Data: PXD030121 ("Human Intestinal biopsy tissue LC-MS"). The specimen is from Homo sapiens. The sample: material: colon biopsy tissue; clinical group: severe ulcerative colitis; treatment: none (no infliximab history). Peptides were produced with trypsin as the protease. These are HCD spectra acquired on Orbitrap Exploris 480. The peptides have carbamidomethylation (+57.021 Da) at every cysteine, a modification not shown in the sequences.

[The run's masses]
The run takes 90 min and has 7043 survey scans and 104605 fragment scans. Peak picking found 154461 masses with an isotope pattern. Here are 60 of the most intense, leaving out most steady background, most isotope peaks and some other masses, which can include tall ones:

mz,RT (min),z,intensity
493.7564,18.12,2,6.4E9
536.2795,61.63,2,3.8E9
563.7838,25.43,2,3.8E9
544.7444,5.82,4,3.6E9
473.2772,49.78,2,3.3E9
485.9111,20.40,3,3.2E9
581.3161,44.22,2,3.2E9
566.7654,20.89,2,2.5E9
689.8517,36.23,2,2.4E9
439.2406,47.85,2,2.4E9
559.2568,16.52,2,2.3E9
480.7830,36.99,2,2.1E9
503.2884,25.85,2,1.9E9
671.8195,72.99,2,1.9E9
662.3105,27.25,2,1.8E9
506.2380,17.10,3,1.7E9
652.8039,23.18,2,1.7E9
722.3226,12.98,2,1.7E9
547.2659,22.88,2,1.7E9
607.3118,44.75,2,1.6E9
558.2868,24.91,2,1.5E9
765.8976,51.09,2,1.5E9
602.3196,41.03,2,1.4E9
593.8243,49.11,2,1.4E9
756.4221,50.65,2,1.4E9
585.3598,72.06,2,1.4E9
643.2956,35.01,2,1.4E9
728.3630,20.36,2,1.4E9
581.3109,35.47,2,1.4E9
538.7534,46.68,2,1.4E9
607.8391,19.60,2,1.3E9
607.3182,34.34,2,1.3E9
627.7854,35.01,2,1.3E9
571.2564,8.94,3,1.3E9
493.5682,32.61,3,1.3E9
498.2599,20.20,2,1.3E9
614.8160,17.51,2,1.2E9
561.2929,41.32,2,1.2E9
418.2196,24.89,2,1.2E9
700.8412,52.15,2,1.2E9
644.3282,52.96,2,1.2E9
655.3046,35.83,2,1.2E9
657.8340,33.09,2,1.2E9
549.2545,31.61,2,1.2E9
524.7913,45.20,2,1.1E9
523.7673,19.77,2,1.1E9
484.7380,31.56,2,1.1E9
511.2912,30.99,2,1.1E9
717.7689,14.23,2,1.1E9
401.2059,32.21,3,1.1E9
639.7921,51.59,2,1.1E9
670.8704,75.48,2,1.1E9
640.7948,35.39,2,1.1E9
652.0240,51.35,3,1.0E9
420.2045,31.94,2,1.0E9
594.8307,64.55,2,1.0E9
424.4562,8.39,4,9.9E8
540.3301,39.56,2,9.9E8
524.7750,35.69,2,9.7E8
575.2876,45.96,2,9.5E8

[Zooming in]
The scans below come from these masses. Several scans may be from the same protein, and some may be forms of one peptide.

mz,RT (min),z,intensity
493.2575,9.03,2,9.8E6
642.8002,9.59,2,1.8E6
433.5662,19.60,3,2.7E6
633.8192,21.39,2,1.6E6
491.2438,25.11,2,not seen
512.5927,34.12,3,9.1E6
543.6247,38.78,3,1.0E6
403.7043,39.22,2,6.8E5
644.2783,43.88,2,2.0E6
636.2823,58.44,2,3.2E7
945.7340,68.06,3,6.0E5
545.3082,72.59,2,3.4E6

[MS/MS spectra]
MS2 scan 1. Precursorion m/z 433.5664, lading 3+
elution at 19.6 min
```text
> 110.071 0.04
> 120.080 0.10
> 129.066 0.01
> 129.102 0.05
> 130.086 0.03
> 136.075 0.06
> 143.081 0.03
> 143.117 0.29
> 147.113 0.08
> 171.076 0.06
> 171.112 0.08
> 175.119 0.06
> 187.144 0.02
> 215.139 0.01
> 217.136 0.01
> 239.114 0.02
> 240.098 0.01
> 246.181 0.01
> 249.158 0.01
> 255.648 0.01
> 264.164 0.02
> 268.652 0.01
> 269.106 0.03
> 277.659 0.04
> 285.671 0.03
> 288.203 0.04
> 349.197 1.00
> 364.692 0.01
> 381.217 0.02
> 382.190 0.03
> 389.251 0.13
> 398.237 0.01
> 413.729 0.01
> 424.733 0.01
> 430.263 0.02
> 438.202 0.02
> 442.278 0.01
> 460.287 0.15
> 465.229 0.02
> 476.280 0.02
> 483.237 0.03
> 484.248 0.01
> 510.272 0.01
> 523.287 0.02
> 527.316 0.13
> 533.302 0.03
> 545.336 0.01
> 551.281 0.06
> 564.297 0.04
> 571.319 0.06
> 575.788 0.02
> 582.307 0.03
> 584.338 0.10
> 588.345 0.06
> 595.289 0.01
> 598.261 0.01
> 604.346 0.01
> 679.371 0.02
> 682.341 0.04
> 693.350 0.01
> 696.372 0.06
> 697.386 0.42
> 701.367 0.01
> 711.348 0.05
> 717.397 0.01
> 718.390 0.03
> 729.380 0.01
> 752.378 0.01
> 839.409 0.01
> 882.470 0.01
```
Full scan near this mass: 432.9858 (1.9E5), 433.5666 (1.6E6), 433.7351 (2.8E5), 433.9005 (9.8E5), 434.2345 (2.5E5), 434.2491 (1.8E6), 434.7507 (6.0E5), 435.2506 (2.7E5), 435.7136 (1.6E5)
Identified fragments: 460.287 (y4+), 389.251 (y3+), 588.345 (y5+), 175.119 (y1+), 571.319 (y5-NH3+), 711.348 (b6+), 110.071 (H immonium), 564.297 (b5-H2O+), 288.203 (y2+), 285.671 (y5-H2O++), 483.237 (b4+), 582.307 (b5+), 382.190 (b3+), 465.229 (b4-H2O+), 839.409 (b7+), 217.136 (a2+), 442.278 (y4-H2O+)
Ranked matches: {"LMHTVEQATLR": "99%"}
From: Adhesion G protein-coupled receptor L4 (ADGRL4, Q9HBW9)

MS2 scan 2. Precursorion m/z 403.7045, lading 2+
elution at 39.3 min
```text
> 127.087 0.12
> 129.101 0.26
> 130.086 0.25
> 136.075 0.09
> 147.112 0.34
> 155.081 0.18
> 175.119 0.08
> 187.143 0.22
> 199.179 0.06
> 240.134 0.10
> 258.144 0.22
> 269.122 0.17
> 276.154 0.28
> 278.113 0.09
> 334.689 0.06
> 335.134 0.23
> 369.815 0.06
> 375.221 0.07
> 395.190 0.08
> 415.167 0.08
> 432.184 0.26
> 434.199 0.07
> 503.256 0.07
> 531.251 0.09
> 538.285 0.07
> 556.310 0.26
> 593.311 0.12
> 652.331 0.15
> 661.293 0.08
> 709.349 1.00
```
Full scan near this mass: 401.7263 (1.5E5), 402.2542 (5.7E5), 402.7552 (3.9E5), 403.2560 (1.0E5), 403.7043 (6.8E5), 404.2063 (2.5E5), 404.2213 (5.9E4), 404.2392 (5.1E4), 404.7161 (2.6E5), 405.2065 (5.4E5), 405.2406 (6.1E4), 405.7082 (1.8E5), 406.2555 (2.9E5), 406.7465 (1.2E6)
Identified fragments: 709.349 (y6+), 147.112 (y1+), 276.154 (y2+), 129.101 (y1-H2O+), 432.184 (b4+), 130.086 (y1-NH3+), 335.134 (GNY internal), 258.144 (y2-H2O+), 155.081 (b2+), 269.122 (b3+), 652.331 (y5+), 127.087 (a2+), 531.251 (b5+), 136.075 (Y immonium), 278.113 (NY internal), 395.190 (precursor-NH3++), 375.221 (y3+), 503.256 (a5+), 434.199 (GNYV internal), 538.285 (y4+)
Ranked matches: {"PGNYVEK": "99%"}
From: Unconventional myosin-If (MYO1F, O00160)

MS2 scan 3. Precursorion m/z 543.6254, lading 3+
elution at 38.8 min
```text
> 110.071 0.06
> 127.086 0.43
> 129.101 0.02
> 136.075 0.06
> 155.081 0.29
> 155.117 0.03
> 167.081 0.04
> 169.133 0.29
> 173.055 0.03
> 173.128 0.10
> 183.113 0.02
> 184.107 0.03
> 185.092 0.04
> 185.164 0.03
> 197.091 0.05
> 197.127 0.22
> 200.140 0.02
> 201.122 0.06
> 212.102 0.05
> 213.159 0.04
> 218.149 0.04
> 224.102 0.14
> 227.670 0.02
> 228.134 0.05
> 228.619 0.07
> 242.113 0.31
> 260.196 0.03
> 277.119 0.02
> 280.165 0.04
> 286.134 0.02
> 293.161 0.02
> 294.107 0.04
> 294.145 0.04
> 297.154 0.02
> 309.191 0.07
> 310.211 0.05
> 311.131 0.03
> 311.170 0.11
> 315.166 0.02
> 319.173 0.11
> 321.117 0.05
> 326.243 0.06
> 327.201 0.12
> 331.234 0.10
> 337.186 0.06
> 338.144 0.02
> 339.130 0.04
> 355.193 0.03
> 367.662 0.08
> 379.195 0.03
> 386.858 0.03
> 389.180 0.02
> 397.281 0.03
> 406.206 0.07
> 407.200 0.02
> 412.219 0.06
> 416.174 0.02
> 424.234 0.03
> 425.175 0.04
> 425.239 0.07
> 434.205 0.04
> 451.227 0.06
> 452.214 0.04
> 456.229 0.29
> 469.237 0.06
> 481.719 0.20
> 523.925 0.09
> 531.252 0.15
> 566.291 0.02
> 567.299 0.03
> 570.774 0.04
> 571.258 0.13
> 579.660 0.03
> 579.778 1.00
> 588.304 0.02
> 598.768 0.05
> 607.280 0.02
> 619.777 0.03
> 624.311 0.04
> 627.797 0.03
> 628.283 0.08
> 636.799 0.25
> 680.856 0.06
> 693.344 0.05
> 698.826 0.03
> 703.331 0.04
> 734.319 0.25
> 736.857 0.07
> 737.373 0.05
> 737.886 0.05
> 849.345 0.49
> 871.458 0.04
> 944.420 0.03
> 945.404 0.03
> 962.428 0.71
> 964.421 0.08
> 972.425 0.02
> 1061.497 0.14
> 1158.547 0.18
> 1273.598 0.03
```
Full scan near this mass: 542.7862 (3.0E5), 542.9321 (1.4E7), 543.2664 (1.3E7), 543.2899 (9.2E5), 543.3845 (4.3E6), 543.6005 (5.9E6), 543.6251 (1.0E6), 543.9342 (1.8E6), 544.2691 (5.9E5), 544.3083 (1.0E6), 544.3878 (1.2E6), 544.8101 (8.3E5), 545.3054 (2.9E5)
Identified fragments: nothing assigned
Ranked matches: unassigned

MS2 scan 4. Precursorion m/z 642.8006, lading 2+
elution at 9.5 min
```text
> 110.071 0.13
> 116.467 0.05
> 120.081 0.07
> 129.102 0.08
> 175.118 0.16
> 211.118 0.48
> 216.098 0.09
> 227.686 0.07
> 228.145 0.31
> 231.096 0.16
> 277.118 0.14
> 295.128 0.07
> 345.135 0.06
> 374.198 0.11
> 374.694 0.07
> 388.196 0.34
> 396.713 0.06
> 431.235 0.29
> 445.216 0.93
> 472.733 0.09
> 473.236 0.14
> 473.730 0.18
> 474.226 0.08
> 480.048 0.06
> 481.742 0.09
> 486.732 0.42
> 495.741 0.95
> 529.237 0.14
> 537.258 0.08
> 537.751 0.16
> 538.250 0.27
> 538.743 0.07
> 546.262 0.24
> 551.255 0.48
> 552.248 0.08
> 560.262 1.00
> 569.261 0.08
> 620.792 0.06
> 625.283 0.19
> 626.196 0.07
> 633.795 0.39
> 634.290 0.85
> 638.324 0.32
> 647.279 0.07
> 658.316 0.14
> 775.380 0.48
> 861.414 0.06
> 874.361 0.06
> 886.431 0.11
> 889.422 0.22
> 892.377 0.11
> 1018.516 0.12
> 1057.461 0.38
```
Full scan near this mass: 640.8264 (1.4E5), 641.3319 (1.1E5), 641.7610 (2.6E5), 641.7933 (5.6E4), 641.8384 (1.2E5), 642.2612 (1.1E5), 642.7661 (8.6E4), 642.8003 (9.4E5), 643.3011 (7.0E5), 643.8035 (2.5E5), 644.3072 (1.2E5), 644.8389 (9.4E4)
Identified fragments: 560.262 (b10++), 495.741 (b9++), 445.216 (b8++), 634.290 (precursor-NH3++), 551.255 (b10-H2O++), 211.118 (b2-NH3+), 775.380 (b7+), 486.732 (b9-H2O++), 633.795 (precursor-H2O++), 1057.461 (y9+), 388.196 (b7++), 638.324 (b6+), 228.145 (b2+), 889.422 (b8+), 231.096 (TE internal), 529.237 (y9++), 277.118 (y2-H2O+), 110.071 (H immonium), 216.098 (NT internal), 647.279 (y5+), 295.128 (y2+), 120.081 (F immonium)
Ranked matches: {"ARPPSEHNTEF": "99%"}
From: Unconventional myosin-If (MYO1F, O00160)

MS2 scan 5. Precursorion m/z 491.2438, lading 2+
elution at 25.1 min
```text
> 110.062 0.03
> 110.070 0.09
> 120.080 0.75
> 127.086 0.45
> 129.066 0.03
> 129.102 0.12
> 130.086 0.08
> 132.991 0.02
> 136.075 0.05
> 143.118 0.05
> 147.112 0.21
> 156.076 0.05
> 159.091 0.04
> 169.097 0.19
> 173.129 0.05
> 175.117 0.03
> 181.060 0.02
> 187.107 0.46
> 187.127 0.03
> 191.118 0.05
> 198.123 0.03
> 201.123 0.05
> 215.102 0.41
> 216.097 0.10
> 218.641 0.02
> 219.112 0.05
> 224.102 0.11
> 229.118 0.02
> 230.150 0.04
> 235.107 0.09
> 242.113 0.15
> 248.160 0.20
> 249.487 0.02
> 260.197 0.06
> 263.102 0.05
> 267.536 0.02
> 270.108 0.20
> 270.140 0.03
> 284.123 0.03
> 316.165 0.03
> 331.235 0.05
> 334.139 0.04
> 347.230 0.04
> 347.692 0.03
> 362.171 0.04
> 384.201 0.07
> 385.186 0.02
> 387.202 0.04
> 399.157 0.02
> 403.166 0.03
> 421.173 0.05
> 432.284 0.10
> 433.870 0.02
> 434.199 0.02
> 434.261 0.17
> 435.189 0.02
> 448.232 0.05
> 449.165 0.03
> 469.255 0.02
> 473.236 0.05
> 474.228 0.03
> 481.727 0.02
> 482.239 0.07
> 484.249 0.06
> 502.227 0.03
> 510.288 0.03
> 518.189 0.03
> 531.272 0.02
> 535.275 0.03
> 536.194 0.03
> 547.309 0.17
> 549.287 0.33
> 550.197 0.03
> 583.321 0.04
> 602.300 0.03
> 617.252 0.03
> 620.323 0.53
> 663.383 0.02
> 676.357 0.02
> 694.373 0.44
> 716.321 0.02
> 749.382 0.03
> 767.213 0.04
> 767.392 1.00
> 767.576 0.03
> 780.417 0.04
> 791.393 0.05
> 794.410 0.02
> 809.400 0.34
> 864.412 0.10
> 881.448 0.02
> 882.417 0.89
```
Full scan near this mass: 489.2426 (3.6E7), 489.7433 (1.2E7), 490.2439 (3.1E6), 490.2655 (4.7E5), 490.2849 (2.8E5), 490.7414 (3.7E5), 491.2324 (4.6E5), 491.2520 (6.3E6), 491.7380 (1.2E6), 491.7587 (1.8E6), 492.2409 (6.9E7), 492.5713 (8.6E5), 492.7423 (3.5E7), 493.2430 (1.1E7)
Identified fragments: 767.392 (y7+), 882.417 (y8+), 120.080 (F immonium), 620.323 (y6+), 187.107 (a2+), 215.102 (b2+), 549.287 (y5+), 147.112 (y1+), 248.160 (y2+), 434.261 (y4+), 129.102 (y1-H2O+), 864.412 (y8-H2O+), 235.107 (DF-CO internal), 130.086 (y1-NH3+), 384.201 (y7++), 482.239 (precursor-H2O++), 191.118 (FA-CO internal), 219.112 (FA internal), 173.129 (VT-CO internal), 201.123 (VT internal), 263.102 (DF internal), 421.173 (FADS internal), 362.171 (b3+), 230.150 (y2-H2O+), 334.139 (DFA internal), 347.230 (y3+), 749.382 (y7-H2O+), 617.252 (b6-H2O+), 449.165 (DFAD internal), 716.321 (b7-H2O+), 531.272 (y5-H2O+)
Ranked matches: {"VDFADSVTK": "90%"}
From: Unconventional myosin-If (MYO1F, O00160)

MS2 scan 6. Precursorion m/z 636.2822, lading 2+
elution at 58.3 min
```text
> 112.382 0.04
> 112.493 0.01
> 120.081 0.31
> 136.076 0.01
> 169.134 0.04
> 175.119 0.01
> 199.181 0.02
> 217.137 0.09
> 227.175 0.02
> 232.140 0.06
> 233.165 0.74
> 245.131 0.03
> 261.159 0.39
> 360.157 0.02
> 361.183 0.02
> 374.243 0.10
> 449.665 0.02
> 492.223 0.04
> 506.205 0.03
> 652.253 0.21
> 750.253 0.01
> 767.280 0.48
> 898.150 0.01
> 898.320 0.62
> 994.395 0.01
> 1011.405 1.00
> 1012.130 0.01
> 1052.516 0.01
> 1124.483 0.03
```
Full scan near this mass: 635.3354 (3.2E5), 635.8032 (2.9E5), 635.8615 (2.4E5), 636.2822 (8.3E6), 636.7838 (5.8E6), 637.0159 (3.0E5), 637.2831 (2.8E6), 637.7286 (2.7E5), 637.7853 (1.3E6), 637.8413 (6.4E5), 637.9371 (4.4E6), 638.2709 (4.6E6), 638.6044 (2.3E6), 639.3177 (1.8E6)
Identified fragments: 1011.405 (y8+), 233.165 (a2+), 898.320 (y7+), 767.280 (y6+), 261.159 (b2+), 120.081 (F immonium), 652.253 (y5+), 374.243 (b3+), 217.137 (LM-CO internal), 232.140 (y2+), 492.223 (y4+), 506.205 (y8++), 1124.483 (y9+), 245.131 (LM internal), 227.175 (IL internal), 361.183 (y3+), 199.181 (IL-CO internal), 360.157 (LMD internal), 449.665 (y7++), 175.119 (y1+), 750.253 (y6-NH3+)
Ranked matches: {"FILMDCMEGR": "99%"}
From: Ragulator complex protein LAMTOR2 (LAMTOR2, Q9Y2Q5)

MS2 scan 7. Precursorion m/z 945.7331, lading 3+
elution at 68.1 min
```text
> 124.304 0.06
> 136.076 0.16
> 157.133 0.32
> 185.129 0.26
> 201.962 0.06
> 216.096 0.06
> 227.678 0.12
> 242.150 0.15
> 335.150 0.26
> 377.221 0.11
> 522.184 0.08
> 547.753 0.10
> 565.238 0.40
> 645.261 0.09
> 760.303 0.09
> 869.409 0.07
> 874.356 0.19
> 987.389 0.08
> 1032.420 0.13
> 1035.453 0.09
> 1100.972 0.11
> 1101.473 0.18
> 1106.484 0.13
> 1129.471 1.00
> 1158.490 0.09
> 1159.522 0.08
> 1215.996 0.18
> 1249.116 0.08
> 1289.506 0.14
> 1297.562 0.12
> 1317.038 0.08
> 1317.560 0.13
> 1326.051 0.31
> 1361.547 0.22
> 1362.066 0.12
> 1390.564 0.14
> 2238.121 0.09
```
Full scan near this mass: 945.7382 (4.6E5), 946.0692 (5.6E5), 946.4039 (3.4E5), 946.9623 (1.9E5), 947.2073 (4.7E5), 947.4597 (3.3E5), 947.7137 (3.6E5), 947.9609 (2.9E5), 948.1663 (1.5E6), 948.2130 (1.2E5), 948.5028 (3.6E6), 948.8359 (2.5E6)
Identified fragments: 1129.471 (y9+), 565.238 (y9++), 157.133 (a2+), 1326.051 (y22++), 185.129 (b2+), 335.150 (y2+), 1361.547 (y23++), 874.356 (y6+), 1215.996 (y20++), 1101.473 (y18++ isotope), 136.076 (Y immonium), 242.150 (b3+), 1390.564 (y11+), 1289.506 (y10+), 1032.420 (y8+), 1100.972 (y18++), 1035.453 (y17++), 760.303 (y5+), 1158.490 (y19++), 645.261 (y10++), 1317.038 (y22-H2O++)
Ranked matches: {"IAGYDDMGPHIFQTCPSANYFDCR": "99%"}
From: Proteasome subunit alpha type-1 (PSMA1, P25786)

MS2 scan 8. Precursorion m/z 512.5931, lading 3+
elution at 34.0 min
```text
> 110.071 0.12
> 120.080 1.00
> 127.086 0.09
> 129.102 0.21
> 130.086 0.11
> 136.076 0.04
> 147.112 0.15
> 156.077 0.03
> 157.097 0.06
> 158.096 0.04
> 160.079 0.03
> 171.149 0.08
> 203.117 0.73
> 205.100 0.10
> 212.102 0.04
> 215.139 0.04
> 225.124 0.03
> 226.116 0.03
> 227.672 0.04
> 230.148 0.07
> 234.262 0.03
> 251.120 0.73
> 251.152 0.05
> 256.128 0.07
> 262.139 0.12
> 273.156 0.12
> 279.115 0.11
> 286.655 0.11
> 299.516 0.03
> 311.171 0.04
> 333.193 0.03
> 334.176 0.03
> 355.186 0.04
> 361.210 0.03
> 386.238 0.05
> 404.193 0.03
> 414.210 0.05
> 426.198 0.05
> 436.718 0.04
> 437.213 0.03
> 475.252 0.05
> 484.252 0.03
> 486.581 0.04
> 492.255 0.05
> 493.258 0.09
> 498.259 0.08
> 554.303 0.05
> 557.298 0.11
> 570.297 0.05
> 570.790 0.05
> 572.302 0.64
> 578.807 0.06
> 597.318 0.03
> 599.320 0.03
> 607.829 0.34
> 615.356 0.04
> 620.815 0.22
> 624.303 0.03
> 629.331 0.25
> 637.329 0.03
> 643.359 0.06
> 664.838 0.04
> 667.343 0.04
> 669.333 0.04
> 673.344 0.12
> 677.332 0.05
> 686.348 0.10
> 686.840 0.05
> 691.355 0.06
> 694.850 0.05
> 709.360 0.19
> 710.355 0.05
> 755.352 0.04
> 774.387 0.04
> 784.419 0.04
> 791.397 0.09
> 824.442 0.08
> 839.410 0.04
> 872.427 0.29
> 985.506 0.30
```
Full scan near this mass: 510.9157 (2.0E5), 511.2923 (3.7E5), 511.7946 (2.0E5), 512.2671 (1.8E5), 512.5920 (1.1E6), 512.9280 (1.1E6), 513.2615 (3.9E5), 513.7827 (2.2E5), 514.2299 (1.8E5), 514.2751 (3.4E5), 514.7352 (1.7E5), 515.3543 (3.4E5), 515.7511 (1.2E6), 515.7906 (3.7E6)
Identified fragments: 120.080 (F immonium), 251.120 (a2+), 572.302 (y5+), 985.506 (y8+), 872.427 (y7+), 629.331 (y10++), 620.815 (y10-NH3++), 129.102 (y1-H2O+), 709.360 (y6+), 147.112 (y1+), 273.156 (TK[Carbamyl] internal), 262.139 (y2+), 110.071 (H immonium), 130.086 (y1-NH3+), 279.115 (b2+), 286.655 (y5++), 493.258 (y8++), 578.807 (y9++), 691.355 (y6-H2O+), 694.850 (y11++), 570.297 (y9-NH3++), 414.210 (b6++), 426.198 (PNVD internal), 386.238 (TK[Carbamyl]I internal), 475.252 (y4+), 436.718 (y7++), 311.171 (PNV internal), 136.076 (Y immonium), 212.102 (PN internal), 355.186 (y6++), 484.252 (y8-H2O++), 404.193 (MTK[Carbamyl] internal), 361.210 (y3+)
Ranked matches: {"FMTK[Carbamyl]IYHPNVDK": "90%"}
From: Ubiquitin-conjugating enzyme E2 N (UBE2N, P61088) (or a close relative)

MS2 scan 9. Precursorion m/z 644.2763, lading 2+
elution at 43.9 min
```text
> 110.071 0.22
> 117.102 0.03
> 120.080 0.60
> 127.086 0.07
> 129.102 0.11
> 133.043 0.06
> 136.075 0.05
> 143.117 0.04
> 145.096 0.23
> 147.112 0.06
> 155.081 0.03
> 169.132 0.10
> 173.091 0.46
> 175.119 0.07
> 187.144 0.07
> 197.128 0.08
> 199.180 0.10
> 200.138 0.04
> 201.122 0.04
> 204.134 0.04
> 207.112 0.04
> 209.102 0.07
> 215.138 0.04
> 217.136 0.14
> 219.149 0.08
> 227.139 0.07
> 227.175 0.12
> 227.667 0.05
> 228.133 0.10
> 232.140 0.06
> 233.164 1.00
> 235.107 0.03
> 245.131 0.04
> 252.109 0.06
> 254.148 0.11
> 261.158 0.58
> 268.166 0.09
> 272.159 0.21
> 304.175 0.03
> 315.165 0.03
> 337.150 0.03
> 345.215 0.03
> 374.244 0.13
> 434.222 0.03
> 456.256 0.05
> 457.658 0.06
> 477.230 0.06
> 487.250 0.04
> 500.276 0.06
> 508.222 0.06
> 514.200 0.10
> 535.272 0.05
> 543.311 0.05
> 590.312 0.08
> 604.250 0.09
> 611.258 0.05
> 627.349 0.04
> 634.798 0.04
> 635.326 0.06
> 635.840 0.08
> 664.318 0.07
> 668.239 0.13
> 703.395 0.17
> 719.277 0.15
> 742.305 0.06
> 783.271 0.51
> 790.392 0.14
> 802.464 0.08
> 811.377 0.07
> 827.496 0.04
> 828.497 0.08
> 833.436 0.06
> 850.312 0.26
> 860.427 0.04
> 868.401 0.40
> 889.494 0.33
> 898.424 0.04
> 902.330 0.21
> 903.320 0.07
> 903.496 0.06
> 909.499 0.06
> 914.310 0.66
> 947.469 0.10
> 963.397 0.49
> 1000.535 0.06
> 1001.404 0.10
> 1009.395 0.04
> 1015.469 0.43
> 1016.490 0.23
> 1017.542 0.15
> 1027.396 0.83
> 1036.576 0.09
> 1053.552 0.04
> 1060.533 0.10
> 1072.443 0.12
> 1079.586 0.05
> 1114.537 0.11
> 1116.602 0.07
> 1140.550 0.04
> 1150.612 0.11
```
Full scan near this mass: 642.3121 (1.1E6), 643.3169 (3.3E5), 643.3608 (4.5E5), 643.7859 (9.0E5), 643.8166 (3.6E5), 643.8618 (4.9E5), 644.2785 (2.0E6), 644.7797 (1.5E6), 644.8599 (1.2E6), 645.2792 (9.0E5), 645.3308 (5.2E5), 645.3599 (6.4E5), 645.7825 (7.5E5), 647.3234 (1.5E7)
Relative to scan 6, the neutral mass is about 15.99 Da heavier. Recurring here: scan 6's b2+, b3+, y1+ and y2+. Shifted by that mass, divided by the ion's charge: scan 6's y4+ to 508.222, y5+ to 668.239, y6+ to 783.271, y7+ to 914.310, y7++ to 457.658.
Identified fragments: 233.164 (a2+), 1027.396 (y8+), 914.310 (y7+), 120.080 (F immonium), 261.158 (b2+), 783.271 (y6+), 963.397 (y8-CH4SO+), 850.312 (y7-CH4SO+), 719.277 (y6-CH4SO+), 374.244 (b3+), 668.239 (y5+), 514.200 (y8++), 604.250 (y5-CH4SO+), 175.119 (y1+), 133.043 (C(cam) immonium), 232.140 (y2+), 457.658 (y7++), 508.222 (y4+), 1009.395 (y8-H2O+)
Ranked matches: {"FILMDCM[Oxidation]EGR": "99%"}
From: Ragulator complex protein LAMTOR2 (LAMTOR2, Q9Y2Q5)
Apparently also in the isolation window: TAVFGFETSEAK [z=2] - 147.112 (y1+), 173.091 (b2+), 272.159 (b3+), 434.222 (y4+), 535.272 (y5+), 811.377 (y7+), 868.401 (y8+), 1015.469 (y9+), 1114.537 (y10+)

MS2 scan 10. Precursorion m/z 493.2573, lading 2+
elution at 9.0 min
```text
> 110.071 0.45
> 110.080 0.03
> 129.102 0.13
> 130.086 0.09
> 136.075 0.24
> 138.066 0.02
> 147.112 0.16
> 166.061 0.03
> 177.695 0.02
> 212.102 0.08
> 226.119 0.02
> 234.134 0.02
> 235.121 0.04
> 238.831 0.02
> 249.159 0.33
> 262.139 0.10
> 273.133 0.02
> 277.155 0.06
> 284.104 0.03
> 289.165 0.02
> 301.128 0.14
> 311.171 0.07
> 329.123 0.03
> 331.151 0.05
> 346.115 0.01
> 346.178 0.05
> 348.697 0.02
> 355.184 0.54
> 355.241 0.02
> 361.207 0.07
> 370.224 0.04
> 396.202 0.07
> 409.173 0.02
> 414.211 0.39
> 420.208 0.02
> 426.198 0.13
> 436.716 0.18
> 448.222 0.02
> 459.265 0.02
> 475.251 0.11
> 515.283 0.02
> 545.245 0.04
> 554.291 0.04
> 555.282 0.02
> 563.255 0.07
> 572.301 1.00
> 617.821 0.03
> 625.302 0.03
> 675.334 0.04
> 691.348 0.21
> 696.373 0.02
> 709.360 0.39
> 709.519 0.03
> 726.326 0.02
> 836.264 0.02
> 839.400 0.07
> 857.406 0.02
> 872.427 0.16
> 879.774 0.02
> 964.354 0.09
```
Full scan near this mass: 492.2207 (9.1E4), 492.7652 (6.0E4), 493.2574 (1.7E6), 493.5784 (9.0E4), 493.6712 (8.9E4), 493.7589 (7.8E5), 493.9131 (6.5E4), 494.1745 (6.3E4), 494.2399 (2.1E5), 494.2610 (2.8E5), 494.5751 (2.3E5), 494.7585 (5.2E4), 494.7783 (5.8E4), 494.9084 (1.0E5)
Compared with scan 8, the neutral mass is about 550.26 Da lighter. The peaks in common include that scan's y2+, y3+, y4+, y5+, y6+, y6++, y7+ and y7++.
Identified fragments: 572.301 (y5+), 355.184 (y6++), 110.071 (H immonium), 414.211 (b3+), 709.360 (y6+), 249.159 (a2+), 136.075 (Y immonium), 691.348 (y6-H2O+), 436.716 (y7++), 147.112 (y1+), 872.427 (y7+), 301.128 (YH internal), 426.198 (PNVD internal), 129.102 (y1-H2O+), 475.251 (y4+), 262.139 (y2+), 130.086 (y1-NH3+), 212.102 (PN internal), 396.202 (b3-H2O+), 311.171 (PNV internal), 361.207 (y3+), 839.400 (b7+), 277.155 (b2+), 346.178 (y6-H2O++), 554.291 (y5-H2O+), 235.121 (HP internal), 625.302 (b5+), 555.282 (y5-NH3+), 273.133 (YH-CO internal), 420.208 (b7++)
Ranked matches: {"IYHPNVDK": "99%"}
From: Ubiquitin-conjugating enzyme E2 N (UBE2N, P61088) (or a close relative)

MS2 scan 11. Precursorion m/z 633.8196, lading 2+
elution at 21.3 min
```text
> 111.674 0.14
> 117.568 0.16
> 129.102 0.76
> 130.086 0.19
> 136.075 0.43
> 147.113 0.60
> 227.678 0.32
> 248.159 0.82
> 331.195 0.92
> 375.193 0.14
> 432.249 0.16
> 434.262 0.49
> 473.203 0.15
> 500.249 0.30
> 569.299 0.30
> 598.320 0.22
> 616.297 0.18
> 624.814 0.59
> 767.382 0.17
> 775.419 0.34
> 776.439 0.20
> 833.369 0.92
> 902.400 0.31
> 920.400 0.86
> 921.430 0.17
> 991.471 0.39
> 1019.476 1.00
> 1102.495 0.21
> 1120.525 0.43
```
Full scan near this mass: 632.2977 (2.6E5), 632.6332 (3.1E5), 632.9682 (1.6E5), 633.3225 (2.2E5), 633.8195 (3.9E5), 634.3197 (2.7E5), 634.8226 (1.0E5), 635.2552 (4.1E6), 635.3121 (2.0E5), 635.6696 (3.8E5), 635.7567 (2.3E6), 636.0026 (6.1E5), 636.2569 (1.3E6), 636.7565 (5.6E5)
Relative to scan 5, the neutral mass is about 285.15 Da heavier. The peaks in common include that scan's y1+, y2+, y4+ and y7+. Moved by the same mass: that scan's b2+ to 500.249 (b4+ here).
Identified fragments: 1019.476 (b9+), 833.369 (b7+), 920.400 (b8+), 248.159 (y2+), 129.102 (y1-H2O+), 147.113 (y1+), 624.814 (precursor-H2O++), 434.262 (y4+), 1120.525 (b10+), 902.400 (b8-H2O+), 569.299 (y10++), 500.249 (b4+), 1102.495 (b10-H2O+), 130.086 (y1-NH3+), 767.382 (y7+), 375.193 (y7-H2O++)
Ranked matches: {"ERVDFADSVTK": "99%"}
From: Unconventional myosin-If (MYO1F, O00160)

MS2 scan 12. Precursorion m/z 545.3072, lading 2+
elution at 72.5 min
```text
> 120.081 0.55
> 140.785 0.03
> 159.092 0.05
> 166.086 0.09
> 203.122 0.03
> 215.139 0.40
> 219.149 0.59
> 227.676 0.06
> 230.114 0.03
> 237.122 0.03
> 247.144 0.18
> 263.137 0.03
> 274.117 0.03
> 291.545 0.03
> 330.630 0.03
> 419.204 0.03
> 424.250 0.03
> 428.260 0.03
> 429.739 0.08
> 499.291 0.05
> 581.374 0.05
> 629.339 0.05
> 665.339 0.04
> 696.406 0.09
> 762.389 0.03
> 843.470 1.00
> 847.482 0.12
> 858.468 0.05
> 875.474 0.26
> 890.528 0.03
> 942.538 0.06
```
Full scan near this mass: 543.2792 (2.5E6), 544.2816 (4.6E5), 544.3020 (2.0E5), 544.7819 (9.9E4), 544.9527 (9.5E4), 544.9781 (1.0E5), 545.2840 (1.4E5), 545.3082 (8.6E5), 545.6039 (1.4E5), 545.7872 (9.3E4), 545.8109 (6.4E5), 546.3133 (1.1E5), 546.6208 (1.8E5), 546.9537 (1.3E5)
Identified fragments: 843.470 (y7+), 219.149 (a2+), 120.081 (F immonium), 215.139 (y2+), 875.474 (b7+), 247.144 (b2+), 847.482 (a7+), 696.406 (y6+), 942.538 (y8+), 581.374 (y5+), 665.339 (b5+), 762.389 (b6+), 419.204 (FDR internal)
Ranked matches: {"FVFDRPLPV": "99%"}
From: Proteasome subunit alpha type-1 (PSMA1, P25786)

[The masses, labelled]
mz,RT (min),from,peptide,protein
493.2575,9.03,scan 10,IYHPNVDK,UBE2N (or a close relative)
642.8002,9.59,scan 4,ARPPSEHNTEF,MYO1F
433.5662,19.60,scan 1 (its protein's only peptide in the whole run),LMHTVEQATLR,ADGRL4 (rests on one peptide)
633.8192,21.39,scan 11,ERVDFADSVTK,MYO1F
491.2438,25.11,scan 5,VDFADSVTK,MYO1F
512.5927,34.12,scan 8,FMTK[Carbamyl]IYHPNVDK,UBE2N (or a close relative)
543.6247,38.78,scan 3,unknown,-
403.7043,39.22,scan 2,PGNYVEK,MYO1F
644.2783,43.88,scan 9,FILMDCM[Oxidation]EGR,LAMTOR2
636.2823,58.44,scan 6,FILMDCMEGR,LAMTOR2
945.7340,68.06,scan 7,IAGYDDMGPHIFQTCPSANYFDCR,PSMA1
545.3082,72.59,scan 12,FVFDRPLPV,PSMA1

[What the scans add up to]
- Scans 2, 4, 5 and 11: 4 peptides of Unconventional myosin-If (MYO1F, O00160). These scans cover residues 760-770, 997-1007 and 1091-1097 of its 1098 residues.
- Scans 7 and 12: 2 peptides of Proteasome subunit alpha type-1 (PSMA1, P25786). These scans cover residues 97-105 and 134-157 of its 263 residues.
- Scans 8 and 10: 2 peptides of Ubiquitin-conjugating enzyme E2 N (UBE2N, P61088). These scans cover residues 71-82 of its 152 residues. Each could also come from a close relative.